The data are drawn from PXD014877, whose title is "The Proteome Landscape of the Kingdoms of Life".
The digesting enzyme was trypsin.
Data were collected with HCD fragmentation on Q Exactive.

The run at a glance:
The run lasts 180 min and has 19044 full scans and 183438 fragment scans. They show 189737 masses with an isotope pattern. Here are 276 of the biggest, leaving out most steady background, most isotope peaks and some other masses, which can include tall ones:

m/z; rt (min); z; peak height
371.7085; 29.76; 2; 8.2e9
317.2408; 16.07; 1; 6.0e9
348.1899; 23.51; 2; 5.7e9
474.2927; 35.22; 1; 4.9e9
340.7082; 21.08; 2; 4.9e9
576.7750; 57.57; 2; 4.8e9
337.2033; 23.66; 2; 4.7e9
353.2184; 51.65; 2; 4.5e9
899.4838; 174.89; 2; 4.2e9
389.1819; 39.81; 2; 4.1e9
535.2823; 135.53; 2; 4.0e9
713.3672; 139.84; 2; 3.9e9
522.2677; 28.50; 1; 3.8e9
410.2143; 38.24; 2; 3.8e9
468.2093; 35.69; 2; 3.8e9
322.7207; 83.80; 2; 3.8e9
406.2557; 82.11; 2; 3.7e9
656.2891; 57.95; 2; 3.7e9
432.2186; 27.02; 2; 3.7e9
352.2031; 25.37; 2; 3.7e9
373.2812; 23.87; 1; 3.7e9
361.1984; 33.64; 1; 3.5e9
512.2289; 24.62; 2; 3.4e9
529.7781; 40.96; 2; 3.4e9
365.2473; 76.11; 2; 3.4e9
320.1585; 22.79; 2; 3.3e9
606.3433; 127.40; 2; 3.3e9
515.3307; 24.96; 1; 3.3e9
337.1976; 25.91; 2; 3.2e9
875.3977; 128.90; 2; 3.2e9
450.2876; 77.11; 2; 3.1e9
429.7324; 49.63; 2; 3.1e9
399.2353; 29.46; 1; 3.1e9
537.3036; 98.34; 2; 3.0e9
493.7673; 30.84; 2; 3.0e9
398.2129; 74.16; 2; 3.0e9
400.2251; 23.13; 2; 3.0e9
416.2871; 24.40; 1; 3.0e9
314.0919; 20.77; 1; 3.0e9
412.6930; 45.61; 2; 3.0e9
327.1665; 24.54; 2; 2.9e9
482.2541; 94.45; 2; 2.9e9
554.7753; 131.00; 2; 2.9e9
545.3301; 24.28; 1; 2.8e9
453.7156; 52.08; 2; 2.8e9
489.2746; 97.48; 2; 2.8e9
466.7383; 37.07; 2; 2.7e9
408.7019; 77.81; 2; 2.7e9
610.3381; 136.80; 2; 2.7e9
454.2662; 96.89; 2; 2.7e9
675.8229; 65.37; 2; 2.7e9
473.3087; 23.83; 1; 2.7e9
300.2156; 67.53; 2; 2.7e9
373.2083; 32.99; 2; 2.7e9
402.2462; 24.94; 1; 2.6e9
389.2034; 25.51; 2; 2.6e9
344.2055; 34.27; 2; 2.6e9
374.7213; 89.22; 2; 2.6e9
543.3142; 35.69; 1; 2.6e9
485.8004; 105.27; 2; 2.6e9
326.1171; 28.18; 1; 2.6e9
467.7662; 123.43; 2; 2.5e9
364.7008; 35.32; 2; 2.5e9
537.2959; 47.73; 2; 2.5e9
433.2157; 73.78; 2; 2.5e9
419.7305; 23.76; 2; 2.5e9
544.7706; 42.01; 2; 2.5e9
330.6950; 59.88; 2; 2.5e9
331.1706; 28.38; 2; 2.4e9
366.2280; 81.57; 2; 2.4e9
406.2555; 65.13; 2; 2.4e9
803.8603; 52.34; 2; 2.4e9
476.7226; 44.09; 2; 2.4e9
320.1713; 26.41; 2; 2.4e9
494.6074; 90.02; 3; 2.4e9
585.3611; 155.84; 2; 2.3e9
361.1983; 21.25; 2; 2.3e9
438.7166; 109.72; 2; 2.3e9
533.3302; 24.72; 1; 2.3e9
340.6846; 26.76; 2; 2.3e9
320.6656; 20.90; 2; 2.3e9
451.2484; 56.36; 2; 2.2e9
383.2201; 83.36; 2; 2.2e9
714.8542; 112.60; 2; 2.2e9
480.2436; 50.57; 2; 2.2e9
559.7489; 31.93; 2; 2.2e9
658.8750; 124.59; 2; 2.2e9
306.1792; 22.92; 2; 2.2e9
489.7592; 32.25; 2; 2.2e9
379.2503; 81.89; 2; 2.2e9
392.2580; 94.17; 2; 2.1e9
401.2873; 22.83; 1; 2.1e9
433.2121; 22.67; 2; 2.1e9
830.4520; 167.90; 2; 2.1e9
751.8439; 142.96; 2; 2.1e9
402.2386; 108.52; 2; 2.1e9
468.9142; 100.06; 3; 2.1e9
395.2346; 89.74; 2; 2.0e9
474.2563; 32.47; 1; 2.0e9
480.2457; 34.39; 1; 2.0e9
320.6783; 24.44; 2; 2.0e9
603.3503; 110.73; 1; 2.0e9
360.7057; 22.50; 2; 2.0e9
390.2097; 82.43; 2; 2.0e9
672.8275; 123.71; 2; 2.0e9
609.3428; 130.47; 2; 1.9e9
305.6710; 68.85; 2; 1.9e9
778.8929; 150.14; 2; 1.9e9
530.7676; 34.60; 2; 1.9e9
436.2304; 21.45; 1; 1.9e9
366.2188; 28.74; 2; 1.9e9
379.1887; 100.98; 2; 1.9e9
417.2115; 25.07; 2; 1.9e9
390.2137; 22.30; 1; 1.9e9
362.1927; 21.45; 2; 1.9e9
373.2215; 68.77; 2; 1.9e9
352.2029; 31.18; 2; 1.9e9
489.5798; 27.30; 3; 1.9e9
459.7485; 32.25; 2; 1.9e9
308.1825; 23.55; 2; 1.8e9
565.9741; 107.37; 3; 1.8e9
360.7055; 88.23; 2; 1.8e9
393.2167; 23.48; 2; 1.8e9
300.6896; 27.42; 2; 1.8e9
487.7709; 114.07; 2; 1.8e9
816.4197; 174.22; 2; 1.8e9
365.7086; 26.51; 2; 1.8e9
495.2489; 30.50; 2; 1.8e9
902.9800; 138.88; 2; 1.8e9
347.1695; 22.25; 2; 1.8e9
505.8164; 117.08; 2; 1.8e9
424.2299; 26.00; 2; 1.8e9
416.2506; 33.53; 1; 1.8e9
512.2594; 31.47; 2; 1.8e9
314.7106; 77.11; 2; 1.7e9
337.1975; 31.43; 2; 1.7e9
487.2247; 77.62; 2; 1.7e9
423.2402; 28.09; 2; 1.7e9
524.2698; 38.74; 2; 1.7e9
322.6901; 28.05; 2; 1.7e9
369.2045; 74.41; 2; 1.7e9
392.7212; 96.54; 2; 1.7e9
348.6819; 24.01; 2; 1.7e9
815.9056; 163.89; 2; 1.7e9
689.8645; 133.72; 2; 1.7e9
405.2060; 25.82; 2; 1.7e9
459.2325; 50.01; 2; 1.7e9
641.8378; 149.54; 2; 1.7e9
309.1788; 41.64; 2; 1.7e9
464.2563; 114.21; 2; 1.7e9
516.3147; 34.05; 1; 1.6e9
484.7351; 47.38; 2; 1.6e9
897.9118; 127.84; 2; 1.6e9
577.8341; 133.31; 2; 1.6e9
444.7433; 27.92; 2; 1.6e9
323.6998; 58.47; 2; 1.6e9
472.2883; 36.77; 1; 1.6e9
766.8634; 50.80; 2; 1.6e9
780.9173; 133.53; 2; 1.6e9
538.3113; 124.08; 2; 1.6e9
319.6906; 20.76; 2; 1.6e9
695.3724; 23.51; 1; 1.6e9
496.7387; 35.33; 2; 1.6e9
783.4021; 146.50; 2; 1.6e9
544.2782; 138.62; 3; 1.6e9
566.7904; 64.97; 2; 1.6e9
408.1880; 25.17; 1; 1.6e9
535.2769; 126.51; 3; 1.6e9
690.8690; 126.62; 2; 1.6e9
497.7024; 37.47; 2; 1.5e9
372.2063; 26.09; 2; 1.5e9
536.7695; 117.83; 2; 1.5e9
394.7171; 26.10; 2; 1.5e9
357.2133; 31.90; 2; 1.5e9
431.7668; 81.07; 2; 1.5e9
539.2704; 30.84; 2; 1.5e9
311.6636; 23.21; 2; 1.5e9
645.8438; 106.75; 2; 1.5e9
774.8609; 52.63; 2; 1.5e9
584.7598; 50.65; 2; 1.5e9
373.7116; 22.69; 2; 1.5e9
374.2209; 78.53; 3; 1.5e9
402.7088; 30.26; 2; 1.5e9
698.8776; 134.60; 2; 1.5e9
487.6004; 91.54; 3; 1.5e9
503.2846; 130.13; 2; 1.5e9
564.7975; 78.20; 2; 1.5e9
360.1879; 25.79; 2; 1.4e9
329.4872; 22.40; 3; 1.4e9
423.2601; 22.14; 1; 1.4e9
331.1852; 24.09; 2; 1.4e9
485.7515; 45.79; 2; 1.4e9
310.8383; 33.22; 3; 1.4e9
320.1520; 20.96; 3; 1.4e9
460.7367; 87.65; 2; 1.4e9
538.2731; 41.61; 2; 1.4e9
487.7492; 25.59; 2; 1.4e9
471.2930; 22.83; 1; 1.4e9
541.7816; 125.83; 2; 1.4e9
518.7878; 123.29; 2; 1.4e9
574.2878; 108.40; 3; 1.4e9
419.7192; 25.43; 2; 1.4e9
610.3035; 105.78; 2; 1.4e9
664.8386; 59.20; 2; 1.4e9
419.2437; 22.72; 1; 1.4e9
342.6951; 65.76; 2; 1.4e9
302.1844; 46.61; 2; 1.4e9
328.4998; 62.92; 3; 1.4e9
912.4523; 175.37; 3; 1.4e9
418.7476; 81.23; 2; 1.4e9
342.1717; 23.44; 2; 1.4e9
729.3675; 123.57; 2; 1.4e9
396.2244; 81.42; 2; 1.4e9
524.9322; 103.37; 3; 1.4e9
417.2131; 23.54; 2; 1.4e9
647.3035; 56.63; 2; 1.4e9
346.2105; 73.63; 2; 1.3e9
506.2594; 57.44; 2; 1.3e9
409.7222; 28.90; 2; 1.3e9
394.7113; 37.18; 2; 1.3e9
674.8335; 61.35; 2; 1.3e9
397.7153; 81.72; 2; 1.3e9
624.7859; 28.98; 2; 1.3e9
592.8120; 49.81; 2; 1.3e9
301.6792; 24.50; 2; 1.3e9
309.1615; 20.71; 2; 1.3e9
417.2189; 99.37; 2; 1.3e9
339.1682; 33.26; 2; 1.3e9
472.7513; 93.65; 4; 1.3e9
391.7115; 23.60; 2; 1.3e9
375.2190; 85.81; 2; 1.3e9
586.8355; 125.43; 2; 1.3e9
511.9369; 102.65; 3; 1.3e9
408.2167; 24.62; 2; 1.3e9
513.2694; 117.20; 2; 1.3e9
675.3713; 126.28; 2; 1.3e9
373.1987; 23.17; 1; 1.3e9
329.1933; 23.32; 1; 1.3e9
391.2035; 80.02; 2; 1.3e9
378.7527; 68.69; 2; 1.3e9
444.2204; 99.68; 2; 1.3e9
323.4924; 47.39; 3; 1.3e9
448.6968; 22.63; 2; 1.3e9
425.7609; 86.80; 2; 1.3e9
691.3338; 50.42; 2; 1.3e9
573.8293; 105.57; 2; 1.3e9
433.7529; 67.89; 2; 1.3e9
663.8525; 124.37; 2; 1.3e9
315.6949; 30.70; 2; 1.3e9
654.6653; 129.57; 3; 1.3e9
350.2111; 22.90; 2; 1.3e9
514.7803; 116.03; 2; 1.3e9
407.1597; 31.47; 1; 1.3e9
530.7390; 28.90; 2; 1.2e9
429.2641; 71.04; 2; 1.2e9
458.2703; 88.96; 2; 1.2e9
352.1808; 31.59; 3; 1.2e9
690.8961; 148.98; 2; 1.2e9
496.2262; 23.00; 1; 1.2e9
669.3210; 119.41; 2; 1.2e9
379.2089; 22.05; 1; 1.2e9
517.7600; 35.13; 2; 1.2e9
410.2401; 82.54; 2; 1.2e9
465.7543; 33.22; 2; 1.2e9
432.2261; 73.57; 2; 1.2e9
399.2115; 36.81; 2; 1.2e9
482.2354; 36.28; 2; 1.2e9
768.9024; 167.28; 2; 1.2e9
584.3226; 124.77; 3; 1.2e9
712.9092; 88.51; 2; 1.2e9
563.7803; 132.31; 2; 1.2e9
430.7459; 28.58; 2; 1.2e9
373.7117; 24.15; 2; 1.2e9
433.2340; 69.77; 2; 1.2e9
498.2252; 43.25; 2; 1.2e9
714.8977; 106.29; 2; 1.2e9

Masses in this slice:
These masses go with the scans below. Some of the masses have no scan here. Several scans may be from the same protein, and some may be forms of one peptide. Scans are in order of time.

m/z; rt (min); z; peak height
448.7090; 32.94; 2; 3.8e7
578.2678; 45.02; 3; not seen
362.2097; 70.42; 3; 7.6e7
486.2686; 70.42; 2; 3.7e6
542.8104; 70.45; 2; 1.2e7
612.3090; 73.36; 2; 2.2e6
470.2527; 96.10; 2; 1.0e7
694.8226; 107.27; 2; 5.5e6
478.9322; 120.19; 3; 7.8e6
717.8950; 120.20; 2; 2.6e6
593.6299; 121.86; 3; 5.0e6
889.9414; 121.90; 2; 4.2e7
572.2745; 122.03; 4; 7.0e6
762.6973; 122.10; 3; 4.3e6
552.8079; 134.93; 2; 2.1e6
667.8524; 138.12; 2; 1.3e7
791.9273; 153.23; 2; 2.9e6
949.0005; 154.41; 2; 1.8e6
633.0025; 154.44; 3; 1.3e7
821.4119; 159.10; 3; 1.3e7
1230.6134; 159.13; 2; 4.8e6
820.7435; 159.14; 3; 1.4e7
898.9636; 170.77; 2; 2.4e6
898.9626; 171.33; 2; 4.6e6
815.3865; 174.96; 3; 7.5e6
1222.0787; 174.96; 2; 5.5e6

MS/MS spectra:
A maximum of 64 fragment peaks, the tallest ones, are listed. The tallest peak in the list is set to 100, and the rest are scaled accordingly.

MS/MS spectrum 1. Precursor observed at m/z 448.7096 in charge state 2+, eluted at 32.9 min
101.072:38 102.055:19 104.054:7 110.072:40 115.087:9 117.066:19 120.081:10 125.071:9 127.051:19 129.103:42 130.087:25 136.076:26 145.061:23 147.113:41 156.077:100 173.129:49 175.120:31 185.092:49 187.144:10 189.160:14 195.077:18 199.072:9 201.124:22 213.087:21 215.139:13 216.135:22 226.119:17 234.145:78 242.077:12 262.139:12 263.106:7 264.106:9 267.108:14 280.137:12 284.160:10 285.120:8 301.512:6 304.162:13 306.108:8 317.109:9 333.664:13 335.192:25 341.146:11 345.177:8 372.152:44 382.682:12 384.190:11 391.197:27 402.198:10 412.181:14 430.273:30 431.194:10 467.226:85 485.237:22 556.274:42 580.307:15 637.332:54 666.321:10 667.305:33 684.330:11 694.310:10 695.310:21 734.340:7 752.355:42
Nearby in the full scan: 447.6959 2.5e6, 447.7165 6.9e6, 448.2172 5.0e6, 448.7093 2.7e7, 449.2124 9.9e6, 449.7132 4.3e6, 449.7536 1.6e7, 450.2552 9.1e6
Possible sequences: {"GSDGIYER": "strong, 95%"}
From: SKI3 subunit of superkiller complex (TTC37, E1C576)
Fragment annotation: 175.120 [y1 +R] | 304.162 [y2 +E] | 467.226 [y3 +Y] | 580.307 [y4 +I] | 637.332 [y5 +G] | 752.355 [y6 +D] | 145.061 [b2 +GS] | 317.109 [b4 +DG] | 734.340 [y6-18] | 127.051 [b2-18] | 242.077 [b3-18] | 412.181 [b5-18] | 117.066 [a2] | 102.055 [imm. E] | 136.076 [imm. Y]

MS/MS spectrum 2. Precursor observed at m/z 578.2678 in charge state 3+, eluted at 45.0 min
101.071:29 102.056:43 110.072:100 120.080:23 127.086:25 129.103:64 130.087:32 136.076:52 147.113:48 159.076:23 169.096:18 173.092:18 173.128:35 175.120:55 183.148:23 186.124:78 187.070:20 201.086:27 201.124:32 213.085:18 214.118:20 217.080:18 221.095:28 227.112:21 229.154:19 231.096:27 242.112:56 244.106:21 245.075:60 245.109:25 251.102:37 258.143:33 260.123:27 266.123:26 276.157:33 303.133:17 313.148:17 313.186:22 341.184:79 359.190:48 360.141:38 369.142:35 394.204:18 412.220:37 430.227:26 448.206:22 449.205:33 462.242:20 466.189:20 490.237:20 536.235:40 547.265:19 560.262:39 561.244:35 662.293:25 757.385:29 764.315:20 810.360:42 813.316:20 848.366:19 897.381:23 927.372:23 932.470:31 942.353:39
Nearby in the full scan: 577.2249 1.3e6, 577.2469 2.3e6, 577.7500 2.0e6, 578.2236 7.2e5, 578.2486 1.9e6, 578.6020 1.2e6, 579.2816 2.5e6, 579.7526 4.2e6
Possible sequences: {"LSVREGDAGGEDAAEEK": "strong, 90%"}
From: Prolactin regulatory element binding (PREB, A0A8V0XWC7)
Fragment annotation: 147.113 [y1 +K] | 276.157 [y2 +E] | 547.265 [y5 +AAE] | 662.293 [y6 +D] | 848.366 [y8 +GE] | 810.360 [y16^2+] | 201.124 [b2 +LS] | 757.385 [b7] | 129.103 [y1-18] | 130.087 [y1-17] | 258.143 [y2-18] | 173.128 [a2] | 102.056 [imm. E]

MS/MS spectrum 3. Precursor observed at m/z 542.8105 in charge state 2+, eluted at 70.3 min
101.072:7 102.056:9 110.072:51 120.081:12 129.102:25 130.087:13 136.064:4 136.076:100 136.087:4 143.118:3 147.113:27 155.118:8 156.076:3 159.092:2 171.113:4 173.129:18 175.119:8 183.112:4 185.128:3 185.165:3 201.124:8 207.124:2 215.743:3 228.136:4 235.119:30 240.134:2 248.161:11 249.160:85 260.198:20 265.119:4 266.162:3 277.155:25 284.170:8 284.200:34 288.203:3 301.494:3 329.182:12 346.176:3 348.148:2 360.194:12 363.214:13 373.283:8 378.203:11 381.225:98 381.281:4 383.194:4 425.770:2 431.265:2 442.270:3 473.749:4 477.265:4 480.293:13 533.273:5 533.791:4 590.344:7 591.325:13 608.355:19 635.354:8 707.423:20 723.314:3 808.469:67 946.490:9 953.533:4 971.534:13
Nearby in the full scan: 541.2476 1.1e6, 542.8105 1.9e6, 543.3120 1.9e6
Possible sequences: {"LYTVQVPHK": "very strong, 99%"}
From: Prolactin regulatory element binding (PREB, A0A8V0XWC7)
Fragment annotation: 147.113 [y1 +K] | 284.170 [y2 +H] | 381.225 [y3 +P] | 480.293 [y4 +V] | 608.355 [y5 +Q] | 707.423 [y6 +V] | 808.469 [y7 +T] | 971.534 [y8 +Y] | 277.155 [b2 +LY] | 378.203 [b3 +T] | 129.102 [y1-18] | 130.087 [y1-17] | 266.162 [y2-18] | 363.214 [y3-18] | 591.325 [y5-17] | 360.194 [b3-18] | 249.160 [a2] | 173.129 [int(TV-28)] | 183.112 [int(TV-18)] | 201.124 [int(TV)] | 207.124 [int(PH-28)] | 228.136 [int(VQ)] | 235.119 [int(PH)] | 265.119 [int(YT)] | 329.182 [int(TVQ)] | 101.072 [imm. Q] | 110.072 [imm. H] | 136.076 [imm. Y]

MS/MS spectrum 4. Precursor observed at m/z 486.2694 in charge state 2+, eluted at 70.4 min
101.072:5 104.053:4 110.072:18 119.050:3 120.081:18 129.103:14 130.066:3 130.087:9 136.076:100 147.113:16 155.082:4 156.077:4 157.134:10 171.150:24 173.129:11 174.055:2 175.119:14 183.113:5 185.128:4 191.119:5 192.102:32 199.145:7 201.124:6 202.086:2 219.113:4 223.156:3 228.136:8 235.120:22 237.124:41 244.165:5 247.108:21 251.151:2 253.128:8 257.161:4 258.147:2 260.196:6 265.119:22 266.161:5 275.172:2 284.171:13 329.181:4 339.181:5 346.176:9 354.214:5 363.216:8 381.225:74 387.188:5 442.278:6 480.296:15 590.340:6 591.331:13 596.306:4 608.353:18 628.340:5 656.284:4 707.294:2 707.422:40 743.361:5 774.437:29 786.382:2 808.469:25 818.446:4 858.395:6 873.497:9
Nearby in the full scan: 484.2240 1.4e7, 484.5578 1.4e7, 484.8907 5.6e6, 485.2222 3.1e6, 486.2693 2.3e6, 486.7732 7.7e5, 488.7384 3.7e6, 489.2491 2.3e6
Compared with scan 3, the neutral mass is about 113.08 Da lighter. The two peak together, so the shorter may have broken off the longer in the ion source. Recurring here: that scan's y1, y2, y3, y4, y5, y6 and y7. Shifted by that mass: that scan's b3 to 265.119 (b2 here).
Possible sequences: {"YTVQVPHK": "very strong, 99%"}
From: Prolactin regulatory element binding (PREB, A0A8V0XWC7)
Fragment annotation: 147.113 [y1 +K] | 284.171 [y2 +H] | 381.225 [y3 +P] | 480.296 [y4 +V] | 608.353 [y5 +Q] | 707.422 [y6 +V] | 354.214 [y6^2+] | 808.469 [y7 +T] | 265.119 [b2 +YT] | 129.103 [y1-18] | 130.087 [y1-17] | 266.161 [y2-18] | 363.216 [y3-18] | 591.331 [y5-17] | 247.108 [b2-18] | 346.176 [b3-18] | 237.124 [a2] | 173.129 [int(TV-28)] | 183.113 [int(TV-18)] | 201.124 [int(TV)] | 228.136 [int(VQ)] | 235.120 [int(PH)] | 329.181 [int(TVQ)] | 101.072 [imm. Q] | 110.072 [imm. H] | 136.076 [imm. Y]

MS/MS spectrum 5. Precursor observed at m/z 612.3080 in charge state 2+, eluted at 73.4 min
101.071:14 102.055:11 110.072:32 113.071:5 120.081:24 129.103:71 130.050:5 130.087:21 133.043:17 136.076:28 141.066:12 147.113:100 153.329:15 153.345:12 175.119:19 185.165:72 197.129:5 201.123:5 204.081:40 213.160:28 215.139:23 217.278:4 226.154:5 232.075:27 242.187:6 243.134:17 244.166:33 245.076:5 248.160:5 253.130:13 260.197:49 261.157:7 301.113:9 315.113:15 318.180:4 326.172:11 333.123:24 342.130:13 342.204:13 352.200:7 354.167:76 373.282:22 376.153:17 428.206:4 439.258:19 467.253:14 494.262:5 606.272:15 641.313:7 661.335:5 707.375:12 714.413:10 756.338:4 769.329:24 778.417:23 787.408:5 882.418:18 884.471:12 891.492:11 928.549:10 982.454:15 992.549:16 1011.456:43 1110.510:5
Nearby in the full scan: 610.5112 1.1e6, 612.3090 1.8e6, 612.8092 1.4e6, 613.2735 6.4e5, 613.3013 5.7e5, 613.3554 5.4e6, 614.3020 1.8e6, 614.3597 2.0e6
Possible sequences: {"LVELYC(cam)QGNK": "very strong, 99%"}
From: SKI3 subunit of superkiller complex (TTC37, E1C576)
Fragment annotation: 147.113 [y1 +K] | 261.157 [y2 +N] | 318.180 [y3 +G] | 606.272 [y5 +C(cam)Q] | 769.329 [y6 +Y] | 882.418 [y7 +L] | 1011.456 [y8 +E] | 1110.510 [y9 +V] | 213.160 [b2 +LV] | 342.204 [b3 +E] | 129.103 [y1-18] | 130.087 [y1-17] | 185.165 [a2] | 101.071 [imm. Q] | 102.055 [imm. E] | 133.043 [imm. C(cam)] | 136.076 [imm. Y]

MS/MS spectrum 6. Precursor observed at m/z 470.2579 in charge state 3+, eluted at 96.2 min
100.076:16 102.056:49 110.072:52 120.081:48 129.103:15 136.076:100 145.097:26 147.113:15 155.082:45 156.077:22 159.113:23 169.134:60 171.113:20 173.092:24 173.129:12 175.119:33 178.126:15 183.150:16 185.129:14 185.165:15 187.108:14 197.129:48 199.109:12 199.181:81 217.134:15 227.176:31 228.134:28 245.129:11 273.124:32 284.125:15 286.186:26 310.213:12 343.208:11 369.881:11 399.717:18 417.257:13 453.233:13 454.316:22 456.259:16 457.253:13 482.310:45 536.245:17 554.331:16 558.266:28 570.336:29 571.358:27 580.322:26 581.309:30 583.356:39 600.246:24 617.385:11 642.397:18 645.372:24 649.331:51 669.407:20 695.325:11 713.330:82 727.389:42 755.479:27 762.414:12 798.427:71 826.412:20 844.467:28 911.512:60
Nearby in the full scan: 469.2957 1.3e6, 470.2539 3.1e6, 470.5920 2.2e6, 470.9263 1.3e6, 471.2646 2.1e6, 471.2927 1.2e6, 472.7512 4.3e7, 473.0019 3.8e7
Possible sequences: {"ATEPVIAFYK(cam)GR": "moderate, 75%"}
From: Adenylate kinase isoenzyme 1 (AK1, P05081), if the peptide is right
Fragment annotation: 175.119 [y1 +R] | 417.257 [y3 +K(cam)G] | 580.322 [y4 +Y] | 727.389 [y5 +F] | 798.427 [y6 +A] | 399.717 [y6^2+] | 911.512 [y7 +I] | 456.259 [y7^2+] | 369.881 [y9^3+ +PV] | 173.092 [b2 +AT] | 155.082 [b2-18] | 284.125 [b3-18] | 145.097 [a2] | 310.213 [int(PVI)] | 102.056 [imm. E] | 120.081 [imm. F] | 136.076 [imm. Y]

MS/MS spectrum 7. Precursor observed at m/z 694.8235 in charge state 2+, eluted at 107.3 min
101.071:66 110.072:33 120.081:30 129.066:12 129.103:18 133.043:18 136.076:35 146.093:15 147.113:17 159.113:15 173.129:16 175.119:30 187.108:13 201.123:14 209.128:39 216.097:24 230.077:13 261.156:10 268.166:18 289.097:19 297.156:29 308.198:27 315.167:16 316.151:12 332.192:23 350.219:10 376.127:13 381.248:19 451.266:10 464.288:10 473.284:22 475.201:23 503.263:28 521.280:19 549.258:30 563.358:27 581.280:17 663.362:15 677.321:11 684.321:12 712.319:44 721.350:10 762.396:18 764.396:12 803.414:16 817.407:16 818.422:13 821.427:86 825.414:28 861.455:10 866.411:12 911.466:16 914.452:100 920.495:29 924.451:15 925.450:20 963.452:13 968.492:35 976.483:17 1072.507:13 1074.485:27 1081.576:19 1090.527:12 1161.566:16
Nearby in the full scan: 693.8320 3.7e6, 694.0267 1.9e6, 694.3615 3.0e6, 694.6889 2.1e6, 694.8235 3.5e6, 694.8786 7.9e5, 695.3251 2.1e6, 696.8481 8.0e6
Possible sequences: {"VSQC(cam)PGAWHYLA": "moderate, 80%"}
From: SKI3 subunit of superkiller complex (TTC37, E1C576), if the peptide is right
Fragment annotation: 503.263 [y4] | 817.407 [y7 +GAW] | 914.452 [y8 +P] | 1074.485 [y9 +C(cam)] | 187.108 [b2 +VS] | 315.167 [b3 +Q] | 475.201 [b4 +C(cam)] | 297.156 [b3-18] | 159.113 [a2] | 376.127 [int(SQC(cam))] | 549.258 [int(PGAWH)] | 712.319 [int(PGAWHY)] | 101.071 [imm. Q] | 110.072 [imm. H] | 133.043 [imm. C(cam)] | 136.076 [imm. Y]

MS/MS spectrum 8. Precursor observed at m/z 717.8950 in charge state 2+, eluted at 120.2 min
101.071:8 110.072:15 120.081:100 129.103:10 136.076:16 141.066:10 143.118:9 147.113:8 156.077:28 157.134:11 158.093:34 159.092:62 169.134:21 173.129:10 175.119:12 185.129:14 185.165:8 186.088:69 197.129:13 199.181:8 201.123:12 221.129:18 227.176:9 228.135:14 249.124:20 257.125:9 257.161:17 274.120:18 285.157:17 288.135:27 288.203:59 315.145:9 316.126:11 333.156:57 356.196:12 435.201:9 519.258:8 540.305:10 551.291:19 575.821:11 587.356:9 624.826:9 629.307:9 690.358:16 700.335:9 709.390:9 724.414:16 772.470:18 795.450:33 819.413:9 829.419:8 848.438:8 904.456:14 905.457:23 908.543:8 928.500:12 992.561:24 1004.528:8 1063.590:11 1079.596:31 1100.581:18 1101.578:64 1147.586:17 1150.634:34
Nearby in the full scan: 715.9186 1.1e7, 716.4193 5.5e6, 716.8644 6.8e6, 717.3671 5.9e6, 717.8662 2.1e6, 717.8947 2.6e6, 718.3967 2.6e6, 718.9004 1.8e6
Possible sequences: {"GGAVAGNIAHALDLR": "very strong, 99%"}
From: SKI3 subunit of superkiller complex (TTC37, E1C576)
Fragment annotation: 175.119 [y1 +R] | 288.203 [y2 +L] | 587.356 [y5 +ALD] | 724.414 [y6 +H] | 795.450 [y7 +A] | 908.543 [y8 +I] | 1079.596 [y10 +GN] | 540.305 [y10^2+] | 1150.634 [y11 +A] | 575.821 [y11^2+] | 186.088 [b3 +GGA] | 285.157 [b4 +V] | 356.196 [b5 +A] | 848.438 [b10] | 1147.586 [b13 +ALD] | 158.093 [a3] | 257.161 [a4] | 709.390 [precursor-17^2+] | 228.135 [int(GAV)] | 110.072 [imm. H]

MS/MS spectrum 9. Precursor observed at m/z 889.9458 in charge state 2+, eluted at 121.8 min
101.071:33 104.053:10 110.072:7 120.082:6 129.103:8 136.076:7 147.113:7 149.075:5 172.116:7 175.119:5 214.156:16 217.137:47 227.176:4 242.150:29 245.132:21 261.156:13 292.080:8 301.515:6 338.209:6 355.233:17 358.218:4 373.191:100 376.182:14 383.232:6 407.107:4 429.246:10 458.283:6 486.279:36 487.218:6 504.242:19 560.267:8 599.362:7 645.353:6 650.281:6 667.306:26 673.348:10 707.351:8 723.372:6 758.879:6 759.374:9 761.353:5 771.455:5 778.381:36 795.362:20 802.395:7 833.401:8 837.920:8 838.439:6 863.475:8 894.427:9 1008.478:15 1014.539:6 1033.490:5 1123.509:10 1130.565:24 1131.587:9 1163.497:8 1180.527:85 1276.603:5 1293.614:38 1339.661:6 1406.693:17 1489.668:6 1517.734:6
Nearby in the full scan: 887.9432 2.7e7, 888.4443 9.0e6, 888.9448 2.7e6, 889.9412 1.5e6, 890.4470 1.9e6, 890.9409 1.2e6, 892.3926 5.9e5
Possible sequences: {"MIQLLGDNVQYQDNK": "strong, 90%"}
From: SKI3 subunit of superkiller complex (TTC37, E1C576)
Fragment annotation: 147.113 [y1 +K] | 261.156 [y2 +N] | 376.182 [y3 +D] | 504.242 [y4 +Q] | 667.306 [y5 +Y] | 795.362 [y6 +Q] | 894.427 [y7 +V] | 1008.478 [y8 +N] | 1123.509 [y9 +D] | 1180.527 [y10 +G] | 1293.614 [y11 +L] | 1406.693 [y12 +L] | 245.132 [b2 +MI] | 373.191 [b3 +Q] | 486.279 [b4 +L] | 599.362 [b5 +L] | 129.103 [y1-18] | 487.218 [y4-17] | 650.281 [y5-17] | 1163.497 [y10-17] | 1517.734 [y13-17] | 758.879 [y13-18^2+] | 759.374 [y13-17^2+] | 217.137 [a2] | 458.283 [a4] | 214.156 [int(IQ-28)] | 227.176 [int(LL)] | 242.150 [int(IQ)] | 355.233 [int(IQL)] | 101.071 [imm. Q] | 104.053 [imm. M] | 136.076 [imm. Y]

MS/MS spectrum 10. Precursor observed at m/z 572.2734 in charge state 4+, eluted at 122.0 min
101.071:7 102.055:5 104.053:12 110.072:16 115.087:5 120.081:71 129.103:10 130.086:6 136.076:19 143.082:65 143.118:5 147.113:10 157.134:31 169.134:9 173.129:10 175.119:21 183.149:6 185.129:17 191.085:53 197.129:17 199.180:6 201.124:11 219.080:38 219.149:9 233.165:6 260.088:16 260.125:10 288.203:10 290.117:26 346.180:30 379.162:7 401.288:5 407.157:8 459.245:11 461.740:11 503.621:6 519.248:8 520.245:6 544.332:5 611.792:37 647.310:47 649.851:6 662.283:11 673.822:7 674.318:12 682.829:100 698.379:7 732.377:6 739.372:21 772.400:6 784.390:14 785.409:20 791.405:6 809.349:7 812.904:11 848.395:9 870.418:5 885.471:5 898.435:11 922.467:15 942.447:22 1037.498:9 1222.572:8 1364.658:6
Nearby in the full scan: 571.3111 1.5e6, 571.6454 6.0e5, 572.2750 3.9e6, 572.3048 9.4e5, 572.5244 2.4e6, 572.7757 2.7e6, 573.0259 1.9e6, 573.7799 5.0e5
Possible sequences: {"SMALSGDFIAAGQDHSC(cam)HILR": "very strong, 99%"}
From: Prolactin regulatory element binding (PREB, A0A8V0XWC7)
Fragment annotation: 175.119 [y1 +R] | 288.203 [y2 +L] | 401.288 [y3 +I] | 698.379 [y5 +C(cam)H] | 785.409 [y6 +S] | 922.467 [y7 +H] | 461.740 [y7^2+] | 1037.498 [y8 +D] | 519.248 [y8^2+] | 1222.572 [y10 +GQ] | 611.792 [y10^2+] | 647.310 [y11^2+ +A] | 1364.658 [y12 +A] | 682.829 [y12^2+] | 739.372 [y13^2+ +I] | 812.904 [y14^2+ +F] | 870.418 [y15^2+ +D] | 942.447 [y17^2+ +SG] | 219.080 [b2 +SM] | 290.117 [b3 +A] | 662.283 [b7] | 809.349 [b8 +F] | 673.822 [y12-18^2+] | 674.318 [y12-17^2+] | 191.085 [a2] | 115.087 [int(AA-28)] | 143.082 [int(AA)] | 157.134 [int(AL-28)] | 173.129 [int(LS-28)] | 185.129 [int(AL)] | 201.124 [int(LS)] | 260.088 [int(SGD)] | 407.157 [int(SGDF)] | 101.071 [imm. Q] | 104.053 [imm. M] | 110.072 [imm. H] | 120.081 [imm. F]

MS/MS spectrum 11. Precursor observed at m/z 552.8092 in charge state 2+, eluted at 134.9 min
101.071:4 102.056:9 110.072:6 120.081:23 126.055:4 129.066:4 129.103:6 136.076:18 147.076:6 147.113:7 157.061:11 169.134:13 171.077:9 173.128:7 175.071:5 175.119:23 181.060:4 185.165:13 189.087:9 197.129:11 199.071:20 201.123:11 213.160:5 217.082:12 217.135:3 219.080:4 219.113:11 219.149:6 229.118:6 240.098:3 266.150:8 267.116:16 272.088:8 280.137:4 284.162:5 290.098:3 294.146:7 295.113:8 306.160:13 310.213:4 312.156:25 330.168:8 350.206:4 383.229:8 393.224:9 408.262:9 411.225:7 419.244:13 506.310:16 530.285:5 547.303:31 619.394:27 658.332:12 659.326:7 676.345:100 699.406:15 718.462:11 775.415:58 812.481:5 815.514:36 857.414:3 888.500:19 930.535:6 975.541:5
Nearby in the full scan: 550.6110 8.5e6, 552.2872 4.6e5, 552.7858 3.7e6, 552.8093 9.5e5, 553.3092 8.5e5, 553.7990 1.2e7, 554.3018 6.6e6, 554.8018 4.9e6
Possible sequences: {"SSDPVLLAFR": "strong, 90%"}
From: SKI3 subunit of superkiller complex (TTC37, E1C576)
Fragment annotation: 175.119 [y1 +R] | 393.224 [y3 +AF] | 506.310 [y4 +L] | 619.394 [y5 +L] | 718.462 [y6 +V] | 815.514 [y7 +P] | 408.262 [y7^2+] | 930.535 [y8 +D] | 175.071 [b2 +SS] | 290.098 [b3 +D] | 157.061 [b2-18] | 272.088 [b3-18] | 147.076 [a2] | 310.213 [int(PVL)] | 312.156 [int(DPV)] | 120.081 [imm. F]

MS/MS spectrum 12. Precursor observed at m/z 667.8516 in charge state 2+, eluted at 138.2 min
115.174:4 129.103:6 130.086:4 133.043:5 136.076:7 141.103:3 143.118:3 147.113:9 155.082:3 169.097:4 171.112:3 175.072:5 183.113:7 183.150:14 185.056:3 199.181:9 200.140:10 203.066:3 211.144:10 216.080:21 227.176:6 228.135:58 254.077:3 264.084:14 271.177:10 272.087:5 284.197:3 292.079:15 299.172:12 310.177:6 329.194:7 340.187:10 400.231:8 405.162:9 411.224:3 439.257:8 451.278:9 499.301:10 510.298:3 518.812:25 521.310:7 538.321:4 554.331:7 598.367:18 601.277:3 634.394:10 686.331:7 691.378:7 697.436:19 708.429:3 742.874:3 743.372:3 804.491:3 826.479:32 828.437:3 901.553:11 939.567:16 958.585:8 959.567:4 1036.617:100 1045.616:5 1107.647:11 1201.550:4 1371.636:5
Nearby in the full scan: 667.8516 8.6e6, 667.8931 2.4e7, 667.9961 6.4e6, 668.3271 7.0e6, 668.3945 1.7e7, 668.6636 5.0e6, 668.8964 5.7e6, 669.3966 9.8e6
Possible sequences: {"DSSSGPGIIGFGIK": "strong, 90%"}
From: SKI3 subunit of superkiller complex (TTC37, E1C576)
Fragment annotation: 147.113 [y1 +K] | 521.310 [y5] | 634.394 [y6 +I] | 804.491 [y8 +GI] | 901.553 [y9 +P] | 451.278 [y9^2+] | 958.585 [y10 +G] | 1045.616 [y11 +S] | 203.066 [b2 +DS] | 129.103 [y1-18] | 130.086 [y1-17] | 185.056 [b2-18] | 272.087 [b3-18] | 175.072 [a2]

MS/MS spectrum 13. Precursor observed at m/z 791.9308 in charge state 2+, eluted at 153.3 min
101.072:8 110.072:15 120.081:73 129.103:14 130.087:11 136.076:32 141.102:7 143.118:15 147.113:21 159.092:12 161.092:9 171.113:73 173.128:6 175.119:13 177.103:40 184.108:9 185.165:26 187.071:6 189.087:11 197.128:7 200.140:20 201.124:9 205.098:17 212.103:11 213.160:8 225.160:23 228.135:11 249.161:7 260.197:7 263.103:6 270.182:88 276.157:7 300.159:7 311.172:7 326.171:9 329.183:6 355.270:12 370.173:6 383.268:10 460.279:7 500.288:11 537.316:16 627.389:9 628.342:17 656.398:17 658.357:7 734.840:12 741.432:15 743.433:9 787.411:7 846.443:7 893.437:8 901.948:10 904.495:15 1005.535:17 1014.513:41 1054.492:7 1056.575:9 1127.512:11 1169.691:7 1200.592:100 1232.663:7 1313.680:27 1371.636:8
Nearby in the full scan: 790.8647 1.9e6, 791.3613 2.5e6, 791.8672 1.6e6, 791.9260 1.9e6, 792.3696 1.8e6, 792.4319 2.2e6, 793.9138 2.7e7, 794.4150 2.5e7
Possible sequences: unidentified

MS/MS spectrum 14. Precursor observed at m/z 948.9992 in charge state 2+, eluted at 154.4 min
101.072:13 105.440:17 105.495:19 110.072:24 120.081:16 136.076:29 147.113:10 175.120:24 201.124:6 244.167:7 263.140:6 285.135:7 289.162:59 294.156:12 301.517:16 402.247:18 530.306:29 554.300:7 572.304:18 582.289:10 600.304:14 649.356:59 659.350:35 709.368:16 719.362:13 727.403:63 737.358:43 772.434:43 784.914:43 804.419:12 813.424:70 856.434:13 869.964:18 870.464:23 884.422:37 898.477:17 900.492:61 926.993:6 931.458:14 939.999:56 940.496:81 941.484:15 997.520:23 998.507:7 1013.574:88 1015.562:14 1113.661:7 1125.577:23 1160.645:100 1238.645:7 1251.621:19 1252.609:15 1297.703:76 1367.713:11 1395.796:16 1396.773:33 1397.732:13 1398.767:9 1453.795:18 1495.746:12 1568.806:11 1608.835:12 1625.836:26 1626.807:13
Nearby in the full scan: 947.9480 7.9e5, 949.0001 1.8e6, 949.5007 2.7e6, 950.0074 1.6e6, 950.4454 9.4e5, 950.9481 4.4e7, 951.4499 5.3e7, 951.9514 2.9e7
Possible sequences: {"TGIGN(deam)GVHFLQLEQIGGR": "very strong, 99%"}
From: Prolactin regulatory element binding (PREB, A0A8V0XWC7)
Fragment annotation: 175.120 [y1 +R] | 289.162 [y3 +GG] | 402.247 [y4 +I] | 530.306 [y5 +Q] | 659.350 [y6 +E] | 772.434 [y7 +L] | 900.492 [y8 +Q] | 1013.574 [y9 +L] | 1160.645 [y10 +F] | 1297.703 [y11 +H] | 649.356 [y11^2+] | 1396.773 [y12 +V] | 1453.795 [y13 +G] | 727.403 [y13^2+] | 1568.806 [y14 +N(deam)] | 784.914 [y14^2+] | 1625.836 [y15 +G] | 813.424 [y15^2+] | 869.964 [y16^2+ +I] | 898.477 [y17^2+ +G] | 600.304 [b7] | 737.358 [b8 +H] | 884.422 [b9 +F] | 997.520 [b10 +L] | 1125.577 [b11 +Q] | 1238.645 [b12 +L] | 1367.713 [b13 +E] | 1495.746 [b14 +Q] | 1608.835 [b15 +I] | 572.304 [y10-17^2+] | 804.419 [y15-18^2+] | 582.289 [b7-18] | 244.167 [a3] | 709.368 [a8] | 856.434 [a9] | 939.999 [precursor-18^2+] | 940.496 [precursor-17^2+] | 285.135 [int(HF)] | 294.156 [int(GVH)] | 101.072 [imm. Q] | 110.072 [imm. H] | 120.081 [imm. F] | 870.464 [y16^2+ M+1]

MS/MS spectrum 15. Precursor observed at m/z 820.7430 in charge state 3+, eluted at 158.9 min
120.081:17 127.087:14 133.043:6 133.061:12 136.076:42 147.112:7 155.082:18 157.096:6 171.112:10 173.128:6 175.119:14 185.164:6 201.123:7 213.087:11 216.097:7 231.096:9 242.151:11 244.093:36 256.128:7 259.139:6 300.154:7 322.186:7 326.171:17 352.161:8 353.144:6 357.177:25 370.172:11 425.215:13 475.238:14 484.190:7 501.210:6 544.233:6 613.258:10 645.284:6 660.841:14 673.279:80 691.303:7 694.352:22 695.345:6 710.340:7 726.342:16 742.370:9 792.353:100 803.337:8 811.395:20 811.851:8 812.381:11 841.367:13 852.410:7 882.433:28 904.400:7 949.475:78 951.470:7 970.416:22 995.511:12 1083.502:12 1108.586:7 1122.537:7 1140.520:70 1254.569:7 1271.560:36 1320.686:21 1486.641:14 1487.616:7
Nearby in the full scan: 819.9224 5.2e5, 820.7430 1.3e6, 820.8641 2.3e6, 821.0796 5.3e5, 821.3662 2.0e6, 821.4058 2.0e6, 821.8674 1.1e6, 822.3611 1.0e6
Possible sequences: {"DQLVTGLQWNENLPGTPSTAYR": "strong, 90%"}
From: Prolactin regulatory element binding (PREB, A0A8V0XWC7)
Fragment annotation: 175.119 [y1 +R] | 694.352 [y6] | 949.475 [y9 +PGT] | 475.238 [y9^2+] | 244.093 [b2 +DQ] | 357.177 [b3 +L] | 216.097 [a2] | 256.128 [int(PGT)] | 136.076 [imm. Y]
Another precursor seems to contribute: GVYPDLLATSGDYLR (2+, m/z 820.42): 157.096 [b2] | 811.395 [y7] | 882.433 [y8] | 995.511 [y9] | 1320.686 [y12]

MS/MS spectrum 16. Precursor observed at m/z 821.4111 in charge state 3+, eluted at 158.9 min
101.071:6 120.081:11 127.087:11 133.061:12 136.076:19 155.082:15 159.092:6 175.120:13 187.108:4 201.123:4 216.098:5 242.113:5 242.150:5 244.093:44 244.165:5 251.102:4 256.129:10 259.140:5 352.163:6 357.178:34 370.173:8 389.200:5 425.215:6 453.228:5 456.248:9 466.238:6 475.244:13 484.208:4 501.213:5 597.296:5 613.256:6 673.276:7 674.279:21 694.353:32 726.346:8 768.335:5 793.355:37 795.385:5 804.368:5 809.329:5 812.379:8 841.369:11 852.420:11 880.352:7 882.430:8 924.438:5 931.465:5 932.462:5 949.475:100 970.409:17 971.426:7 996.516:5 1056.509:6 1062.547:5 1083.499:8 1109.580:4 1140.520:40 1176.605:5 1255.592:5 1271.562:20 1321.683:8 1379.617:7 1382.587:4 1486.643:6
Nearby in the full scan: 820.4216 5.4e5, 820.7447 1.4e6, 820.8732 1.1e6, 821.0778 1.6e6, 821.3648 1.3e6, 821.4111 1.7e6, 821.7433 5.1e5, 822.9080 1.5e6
Possible sequences: {"DQLVTGLQWNENLPGTPSTAYR at M+2": "strong, 90%", "DQLVTGLQWN(deam)ENLPGTPSTAYR at M+1": "very weak, 5%"}
Deamidation and a 13C precursor both add about 1 Da.
From: Prolactin regulatory element binding (PREB, A0A8V0XWC7)
Fragment annotation for the first candidate: 175.120 [y1 +R] | 597.296 [y5] | 694.353 [y6 +P] | 852.420 [y8 +GT] | 949.475 [y9 +P] | 475.244 [y9^2+] | 1062.547 [y10 +L] | 1176.605 [y11 +N] | 244.093 [b2 +DQ] | 357.178 [b3 +L] | 456.248 [b4 +V] | 389.200 [y7-18^2+] | 931.465 [y9-18] | 932.462 [y9-17] | 466.238 [y9-18^2+] | 216.098 [a2] | 127.087 [int(PG-28)] | 155.082 [int(PG)] | 201.123 [int(VT)] | 242.150 [int(QL)] | 256.129 [int(PGT)] | 101.071 [imm. Q] | 136.076 [imm. Y] | 159.092 [imm. W]

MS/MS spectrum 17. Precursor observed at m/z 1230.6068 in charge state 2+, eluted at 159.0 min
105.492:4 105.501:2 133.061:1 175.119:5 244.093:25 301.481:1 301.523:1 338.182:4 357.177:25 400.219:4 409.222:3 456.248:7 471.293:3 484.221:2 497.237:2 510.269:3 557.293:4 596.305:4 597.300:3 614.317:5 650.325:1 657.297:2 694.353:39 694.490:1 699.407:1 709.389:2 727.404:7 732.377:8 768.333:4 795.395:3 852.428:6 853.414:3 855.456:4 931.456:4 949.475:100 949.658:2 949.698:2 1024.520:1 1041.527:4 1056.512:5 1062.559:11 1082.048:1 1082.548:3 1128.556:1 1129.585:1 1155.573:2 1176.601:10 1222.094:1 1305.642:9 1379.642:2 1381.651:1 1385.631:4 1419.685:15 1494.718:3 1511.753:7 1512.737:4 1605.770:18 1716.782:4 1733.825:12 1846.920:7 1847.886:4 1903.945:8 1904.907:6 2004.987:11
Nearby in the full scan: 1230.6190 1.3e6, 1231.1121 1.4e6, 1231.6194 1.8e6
Same neutral mass as scan 15, at another charge and at about the same time. Recurring here: that scan's b2, b3, y1, y6 and y9.
Possible sequences: {"DQLVTGLQWNENLPGTPSTAYR": "very strong, 99%"}
From: Prolactin regulatory element binding (PREB, A0A8V0XWC7)
Fragment annotation: 175.119 [y1 +R] | 338.182 [y2 +Y] | 409.222 [y3 +A] | 510.269 [y4 +T] | 597.300 [y5 +S] | 694.353 [y6 +P] | 795.395 [y7 +T] | 852.428 [y8 +G] | 949.475 [y9 +P] | 1062.559 [y10 +L] | 1176.601 [y11 +N] | 1305.642 [y12 +E] | 1419.685 [y13 +N] | 1605.770 [y14 +W] | 1733.825 [y15 +Q] | 1846.920 [y16 +L] | 1903.945 [y17 +G] | 2004.987 [y18 +T] | 244.093 [b2 +DQ] | 357.177 [b3 +L] | 456.248 [b4 +V] | 557.293 [b5 +T] | 614.317 [b6 +G] | 727.404 [b7 +L] | 855.456 [b8 +Q] | 1041.527 [b9 +W] | 1155.573 [b10 +N] | 1511.753 [b13 +ENL] | 931.456 [y9-18] | 1716.782 [y15-17] | 596.305 [b6-18] | 709.389 [b7-18] | 1024.520 [b9-17] | 1381.651 [b12-17] | 1494.718 [b13-17] | 699.407 [a7] | 1222.094 [precursor-17^2+] | 400.219 [int(TGLQ)]

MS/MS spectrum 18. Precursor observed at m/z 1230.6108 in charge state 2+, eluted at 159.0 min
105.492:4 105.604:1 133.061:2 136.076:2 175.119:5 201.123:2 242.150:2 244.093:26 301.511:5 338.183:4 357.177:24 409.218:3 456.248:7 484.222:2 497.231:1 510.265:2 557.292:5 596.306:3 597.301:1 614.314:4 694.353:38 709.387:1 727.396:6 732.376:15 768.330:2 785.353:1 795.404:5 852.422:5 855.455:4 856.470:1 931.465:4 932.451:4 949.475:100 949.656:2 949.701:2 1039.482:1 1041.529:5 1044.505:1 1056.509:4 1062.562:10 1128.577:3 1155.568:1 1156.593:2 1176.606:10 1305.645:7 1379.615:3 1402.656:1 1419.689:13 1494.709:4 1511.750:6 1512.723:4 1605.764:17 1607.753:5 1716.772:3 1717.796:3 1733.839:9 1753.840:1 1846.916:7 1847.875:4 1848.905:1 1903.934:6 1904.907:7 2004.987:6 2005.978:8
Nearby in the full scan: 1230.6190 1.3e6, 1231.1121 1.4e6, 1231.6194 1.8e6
Same neutral mass as scan 15, at another charge and at about the same time. Recurring here: that scan's b2, b3, y1, y6 and y9.
Possible sequences: {"DQLVTGLQWNENLPGTPSTAYR": "very strong, 99%"}
From: Prolactin regulatory element binding (PREB, A0A8V0XWC7)
Fragment annotation: 175.119 [y1 +R] | 338.183 [y2 +Y] | 409.218 [y3 +A] | 510.265 [y4 +T] | 597.301 [y5 +S] | 694.353 [y6 +P] | 795.404 [y7 +T] | 852.422 [y8 +G] | 949.475 [y9 +P] | 1062.562 [y10 +L] | 1176.606 [y11 +N] | 1305.645 [y12 +E] | 1419.689 [y13 +N] | 1605.764 [y14 +W] | 1733.839 [y15 +Q] | 1846.916 [y16 +L] | 1903.934 [y17 +G] | 2004.987 [y18 +T] | 244.093 [b2 +DQ] | 357.177 [b3 +L] | 456.248 [b4 +V] | 557.292 [b5 +T] | 614.314 [b6 +G] | 727.396 [b7 +L] | 855.455 [b8 +Q] | 1041.529 [b9 +W] | 1155.568 [b10 +N] | 1511.750 [b13 +ENL] | 931.465 [y9-18] | 932.451 [y9-17] | 1402.656 [y13-17] | 596.306 [b6-18] | 709.387 [b7-18] | 1494.709 [b13-17] | 201.123 [int(VT)] | 242.150 [int(QL)] | 136.076 [imm. Y] | 2005.978 [y18 M+1]

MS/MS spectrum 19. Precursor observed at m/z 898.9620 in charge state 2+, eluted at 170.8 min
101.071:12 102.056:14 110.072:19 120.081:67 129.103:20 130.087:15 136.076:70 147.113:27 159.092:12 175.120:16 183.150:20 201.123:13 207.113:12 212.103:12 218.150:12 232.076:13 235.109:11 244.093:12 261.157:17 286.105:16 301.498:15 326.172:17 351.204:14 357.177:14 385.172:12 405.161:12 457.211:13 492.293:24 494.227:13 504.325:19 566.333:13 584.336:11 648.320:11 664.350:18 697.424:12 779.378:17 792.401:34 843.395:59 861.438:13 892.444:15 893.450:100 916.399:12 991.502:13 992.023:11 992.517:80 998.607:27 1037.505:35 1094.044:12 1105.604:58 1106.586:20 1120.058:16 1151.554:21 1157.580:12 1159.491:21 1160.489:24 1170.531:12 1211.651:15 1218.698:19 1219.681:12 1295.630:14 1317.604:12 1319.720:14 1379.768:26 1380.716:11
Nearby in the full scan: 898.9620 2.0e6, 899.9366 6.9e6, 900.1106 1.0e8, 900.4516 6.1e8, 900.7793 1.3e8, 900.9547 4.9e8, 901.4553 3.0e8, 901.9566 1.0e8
Possible sequences: {"FSADGTLLVTGGADGFLR": "very strong, 99%"}
From: Prolactin regulatory element binding (PREB, A0A8V0XWC7)
Fragment annotation: 175.120 [y1 +R] | 492.293 [y4 +GFL] | 792.401 [y8] | 893.450 [y9 +T] | 992.517 [y10 +V] | 1105.604 [y11 +L] | 1218.698 [y12 +L] | 1319.720 [y13 +T] | 235.109 [b2 +FS] | 207.113 [a2] | 244.093 [int(ADG)] | 120.081 [imm. F]
Another precursor seems to contribute: YGVHIC(cam)GEGGEYETFTLDC(cam)PLFK (3+, m/z 898.08): 147.113 [y1] | 664.350 [y5] | 779.378 [y6] | 916.399 [b8] | 1159.491 [b11]

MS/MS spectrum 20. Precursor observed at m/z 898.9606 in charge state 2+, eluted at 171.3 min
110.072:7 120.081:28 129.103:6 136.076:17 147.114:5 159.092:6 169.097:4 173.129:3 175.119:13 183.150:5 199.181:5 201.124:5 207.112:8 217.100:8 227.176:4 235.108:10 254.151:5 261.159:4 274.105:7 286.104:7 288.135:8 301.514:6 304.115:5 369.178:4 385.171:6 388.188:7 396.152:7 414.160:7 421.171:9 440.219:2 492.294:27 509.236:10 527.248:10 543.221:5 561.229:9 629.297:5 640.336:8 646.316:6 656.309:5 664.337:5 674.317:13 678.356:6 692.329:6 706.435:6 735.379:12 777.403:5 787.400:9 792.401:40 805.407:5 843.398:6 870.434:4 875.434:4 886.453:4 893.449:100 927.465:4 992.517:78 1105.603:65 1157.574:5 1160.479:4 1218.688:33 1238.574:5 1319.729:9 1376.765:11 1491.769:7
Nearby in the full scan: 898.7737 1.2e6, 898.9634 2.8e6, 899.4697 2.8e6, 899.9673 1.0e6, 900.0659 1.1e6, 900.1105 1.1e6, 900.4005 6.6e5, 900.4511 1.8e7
The same precursor as scan 19. The peaks in common include scan 19's y1, y4, y8, y9, y10, y11, y12 and y13.
Possible sequences: {"FSADGTLLVTGGADGFLR": "very strong, 99%"}
From: Prolactin regulatory element binding (PREB, A0A8V0XWC7)
Fragment annotation: 175.119 [y1 +R] | 492.294 [y4 +GFL] | 678.356 [y6 +AD] | 735.379 [y7 +G] | 792.401 [y8 +G] | 893.449 [y9 +T] | 992.517 [y10 +V] | 1105.603 [y11 +L] | 1218.688 [y12 +L] | 1319.729 [y13 +T] | 1376.765 [y14 +G] | 1491.769 [y15 +D] | 235.108 [b2 +FS] | 421.171 [b4 +AD] | 692.329 [b7 +GTL] | 805.407 [b8 +L] | 875.434 [y9-18] | 217.100 [b2-18] | 288.135 [b3-18] | 561.229 [b6-18] | 674.317 [b7-18] | 787.400 [b8-18] | 207.112 [a2] | 173.129 [int(VT-28)] | 199.181 [int(LL-28)] | 201.124 [int(VT)] | 227.176 [int(LL)] | 261.159 [int(FL)] | 274.105 [int(SAD)] | 120.081 [imm. F]

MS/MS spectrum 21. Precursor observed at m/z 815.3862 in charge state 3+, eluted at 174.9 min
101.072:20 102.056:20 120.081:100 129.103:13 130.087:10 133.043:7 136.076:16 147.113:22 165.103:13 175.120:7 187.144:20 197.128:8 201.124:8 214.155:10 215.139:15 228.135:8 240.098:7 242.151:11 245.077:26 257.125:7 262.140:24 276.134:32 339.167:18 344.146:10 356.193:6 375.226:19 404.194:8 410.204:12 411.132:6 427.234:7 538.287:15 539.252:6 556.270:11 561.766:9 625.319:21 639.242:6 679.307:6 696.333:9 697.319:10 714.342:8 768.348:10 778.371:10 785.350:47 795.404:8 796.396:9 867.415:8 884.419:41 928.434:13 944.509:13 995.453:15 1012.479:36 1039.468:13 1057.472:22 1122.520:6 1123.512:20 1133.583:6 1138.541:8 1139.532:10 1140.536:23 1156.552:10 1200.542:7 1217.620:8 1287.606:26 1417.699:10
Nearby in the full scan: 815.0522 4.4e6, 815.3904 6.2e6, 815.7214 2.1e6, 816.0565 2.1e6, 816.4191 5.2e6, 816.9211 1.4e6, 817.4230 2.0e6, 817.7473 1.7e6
Possible sequences: {"QLNAEGTVDEVFQQVC(cam)SYLDK at M+1": "very strong, 99%"}
From: Adenylate kinase isoenzyme 1 (AK1, P05081)
Fragment annotation: 147.113 [y1 +K] | 262.140 [y2 +D] | 375.226 [y3 +L] | 538.287 [y4 +Y] | 625.319 [y5 +S] | 785.350 [y6 +C(cam)] | 884.419 [y7 +V] | 1012.479 [y8 +Q] | 1140.536 [y9 +Q] | 1287.606 [y10 +F] | 242.151 [b2 +QL] | 356.193 [b3 +N] | 427.234 [b4 +A] | 556.270 [b5 +E] | 714.342 [b7 +GT] | 928.434 [b9 +VD] | 1057.472 [b10 +E] | 1156.552 [b11 +V] | 129.103 [y1-18] | 130.087 [y1-17] | 995.453 [y8-17] | 1122.520 [y9-18] | 1123.512 [y9-17] | 561.766 [y9-18^2+] | 339.167 [b3-17] | 410.204 [b4-17] | 539.252 [b5-17] | 696.333 [b7-18] | 697.319 [b7-17] | 795.404 [b8-18] | 1039.468 [b10-18] | 1138.541 [b11-18] | 1139.532 [b11-17] | 101.072 [a1] | 214.155 [a2] | 201.124 [int(TV)] | 228.135 [int(LN)] | 245.077 [int(DE)] | 257.125 [int(QQ)] | 276.134 [int(FQ)] | 344.146 [int(VDE)] | 404.194 [int(FQQ)] | 411.132 [int(C(cam)SY)] | 102.056 [imm. E] | 120.081 [imm. F] | 133.043 [imm. C(cam)] | 136.076 [imm. Y]

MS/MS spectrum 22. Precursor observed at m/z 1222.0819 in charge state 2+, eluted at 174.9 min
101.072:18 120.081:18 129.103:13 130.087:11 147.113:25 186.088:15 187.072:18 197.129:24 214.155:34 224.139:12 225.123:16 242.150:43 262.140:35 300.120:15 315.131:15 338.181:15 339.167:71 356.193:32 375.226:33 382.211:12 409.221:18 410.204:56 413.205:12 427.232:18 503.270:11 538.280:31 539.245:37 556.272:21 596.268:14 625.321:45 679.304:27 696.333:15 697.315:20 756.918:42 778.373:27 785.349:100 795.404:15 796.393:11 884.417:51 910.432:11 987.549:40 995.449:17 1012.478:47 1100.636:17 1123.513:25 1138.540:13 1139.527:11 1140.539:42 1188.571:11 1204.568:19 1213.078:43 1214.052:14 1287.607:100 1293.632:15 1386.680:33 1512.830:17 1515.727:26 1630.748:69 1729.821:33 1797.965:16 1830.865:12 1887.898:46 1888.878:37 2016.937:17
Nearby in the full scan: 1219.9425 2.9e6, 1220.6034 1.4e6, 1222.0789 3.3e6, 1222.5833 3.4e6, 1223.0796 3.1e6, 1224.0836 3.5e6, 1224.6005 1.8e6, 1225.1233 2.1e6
Possible sequences: {"QLNAEGTVDEVFQQVC(cam)SYLDK": "very strong, 99%"}
From: Adenylate kinase isoenzyme 1 (AK1, P05081)
Fragment annotation: 147.113 [y1 +K] | 262.140 [y2 +D] | 375.226 [y3 +L] | 538.280 [y4 +Y] | 625.321 [y5 +S] | 785.349 [y6 +C(cam)] | 884.417 [y7 +V] | 1012.478 [y8 +Q] | 1140.539 [y9 +Q] | 1287.607 [y10 +F] | 1386.680 [y11 +V] | 1515.727 [y12 +E] | 1630.748 [y13 +D] | 1729.821 [y14 +V] | 1830.865 [y15 +T] | 1887.898 [y16 +G] | 2016.937 [y17 +E] | 242.150 [b2 +QL] | 356.193 [b3 +N] | 427.232 [b4 +A] | 556.272 [b5 +E] | 129.103 [y1-18] | 130.087 [y1-17] | 995.449 [y8-17] | 1123.513 [y9-17] | 224.139 [b2-18] | 225.123 [b2-17] | 338.181 [b3-18] | 339.167 [b3-17] | 409.221 [b4-18] | 410.204 [b4-17] | 539.245 [b5-17] | 596.268 [b6-17] | 696.333 [b7-18] | 697.315 [b7-17] | 795.404 [b8-18] | 796.393 [b8-17] | 910.432 [b9-18] | 1138.540 [b11-18] | 1139.527 [b11-17] | 101.072 [a1] | 214.155 [a2] | 1213.078 [precursor-18^2+] | 186.088 [int(NA)] | 187.072 [int(EG)] | 315.131 [int(NAE)] | 120.081 [imm. F]

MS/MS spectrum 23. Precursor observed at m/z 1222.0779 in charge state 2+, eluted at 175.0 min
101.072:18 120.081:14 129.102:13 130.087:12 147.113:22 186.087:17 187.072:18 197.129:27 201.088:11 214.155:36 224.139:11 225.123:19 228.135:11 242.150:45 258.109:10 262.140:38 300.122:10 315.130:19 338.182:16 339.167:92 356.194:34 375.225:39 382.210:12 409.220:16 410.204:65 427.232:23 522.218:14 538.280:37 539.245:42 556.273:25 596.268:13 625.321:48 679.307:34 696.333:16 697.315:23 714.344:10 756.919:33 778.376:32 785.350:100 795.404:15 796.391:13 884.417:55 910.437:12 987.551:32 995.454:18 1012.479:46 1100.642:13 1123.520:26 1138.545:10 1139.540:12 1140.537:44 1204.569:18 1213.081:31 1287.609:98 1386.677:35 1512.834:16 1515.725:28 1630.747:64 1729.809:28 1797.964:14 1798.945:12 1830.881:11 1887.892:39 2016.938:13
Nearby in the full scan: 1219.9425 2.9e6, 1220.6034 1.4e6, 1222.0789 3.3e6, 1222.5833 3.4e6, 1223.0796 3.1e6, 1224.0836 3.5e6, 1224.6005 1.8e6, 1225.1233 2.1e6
The same precursor as scan 22 and at about the same time. The peaks in common include scan 22's y9, y10, y11, y12, y13, y14, y16 and y17.
Possible sequences: {"QLNAEGTVDEVFQQVC(cam)SYLDK": "very strong, 99%"}
From: Adenylate kinase isoenzyme 1 (AK1, P05081)
Fragment annotation: 147.113 [y1 +K] | 262.140 [y2 +D] | 375.225 [y3 +L] | 625.321 [y5 +SY] | 785.350 [y6 +C(cam)] | 884.417 [y7 +V] | 1012.479 [y8 +Q] | 1140.537 [y9 +Q] | 1287.609 [y10 +F] | 1386.677 [y11 +V] | 1515.725 [y12 +E] | 1630.747 [y13 +D] | 1729.809 [y14 +V] | 1887.892 [y16 +GT] | 2016.938 [y17 +E] | 242.150 [b2 +QL] | 356.194 [b3 +N] | 427.232 [b4 +A] | 556.273 [b5 +E] | 714.344 [b7 +GT] | 129.102 [y1-18] | 130.087 [y1-17] | 995.454 [y8-17] | 1123.520 [y9-17] | 224.139 [b2-18] | 225.123 [b2-17] | 338.182 [b3-18] | 339.167 [b3-17] | 409.220 [b4-18] | 410.204 [b4-17] | 539.245 [b5-17] | 596.268 [b6-17] | 696.333 [b7-18] | 697.315 [b7-17] | 795.404 [b8-18] | 796.391 [b8-17] | 910.437 [b9-18] | 1138.545 [b11-18] | 101.072 [a1] | 214.155 [a2] | 1213.081 [precursor-18^2+] | 186.087 [int(NA)] | 187.072 [int(EG)] | 201.088 [int(AE)] | 228.135 [int(LN)] | 258.109 [int(AEG)] | 315.130 [int(NAE)] | 120.081 [imm. F] | 1139.540 [b11-18 M+1]

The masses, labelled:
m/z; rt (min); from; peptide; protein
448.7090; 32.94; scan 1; GSDGIYER; TTC37
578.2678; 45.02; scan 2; LSVREGDAGGEDAAEEK; PREB
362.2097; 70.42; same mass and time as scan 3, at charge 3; LYTVQVPHK; PREB
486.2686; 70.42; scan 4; YTVQVPHK; PREB
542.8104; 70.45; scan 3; LYTVQVPHK; PREB
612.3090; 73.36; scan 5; LVELYC(cam)QGNK; TTC37
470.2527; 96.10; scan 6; ATEPVIAFYK(cam)GR (uncertain); AK1, if the peptide is right
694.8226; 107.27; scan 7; VSQC(cam)PGAWHYLA (uncertain); TTC37, if the peptide is right
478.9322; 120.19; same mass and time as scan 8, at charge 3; GGAVAGNIAHALDLR; TTC37
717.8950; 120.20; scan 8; GGAVAGNIAHALDLR; TTC37
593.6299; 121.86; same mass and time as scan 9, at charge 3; MIQLLGDNVQYQDNK; TTC37
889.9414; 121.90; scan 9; MIQLLGDNVQYQDNK; TTC37
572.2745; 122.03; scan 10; SMALSGDFIAAGQDHSC(cam)HILR; PREB
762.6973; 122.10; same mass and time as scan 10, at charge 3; SMALSGDFIAAGQDHSC(cam)HILR; PREB
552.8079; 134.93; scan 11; SSDPVLLAFR; TTC37
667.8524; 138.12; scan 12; DSSSGPGIIGFGIK; TTC37
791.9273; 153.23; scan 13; unlabelled; -
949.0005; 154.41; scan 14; TGIGN(deam)GVHFLQLEQIGGR; PREB
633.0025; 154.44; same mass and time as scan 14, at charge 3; TGIGN(deam)GVHFLQLEQIGGR; PREB
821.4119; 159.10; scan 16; DQLVTGLQWNENLPGTPSTAYR at M+2; PREB
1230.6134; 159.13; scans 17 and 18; DQLVTGLQWNENLPGTPSTAYR; PREB
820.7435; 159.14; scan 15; DQLVTGLQWNENLPGTPSTAYR; PREB
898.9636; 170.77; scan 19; FSADGTLLVTGGADGFLR; PREB
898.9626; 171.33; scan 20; FSADGTLLVTGGADGFLR; PREB
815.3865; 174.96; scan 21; QLNAEGTVDEVFQQVC(cam)SYLDK at M+1; AK1
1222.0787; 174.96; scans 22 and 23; QLNAEGTVDEVFQQVC(cam)SYLDK; AK1

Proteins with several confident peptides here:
- Scans 1, 5, 8, 9, 11 and 12: 6 peptides of SKI3 subunit of superkiller complex (TTC37, E1C576). These scans cover residues 122-131, 163-177, 268-281, 381-390, 1151-1158 and 1210-1224 of its 1562 residues. Scan 7 may belong here too.
- Scans 2, 3, 4, 10, 14, 15, 16, 17, 18, 19 and 20: 7 peptides of Prolactin regulatory element binding (PREB, A0A8V0XWC7). These scans cover residues 38-55, 73-110, 156-173, 219-240 and 258-266 of its 492 residues.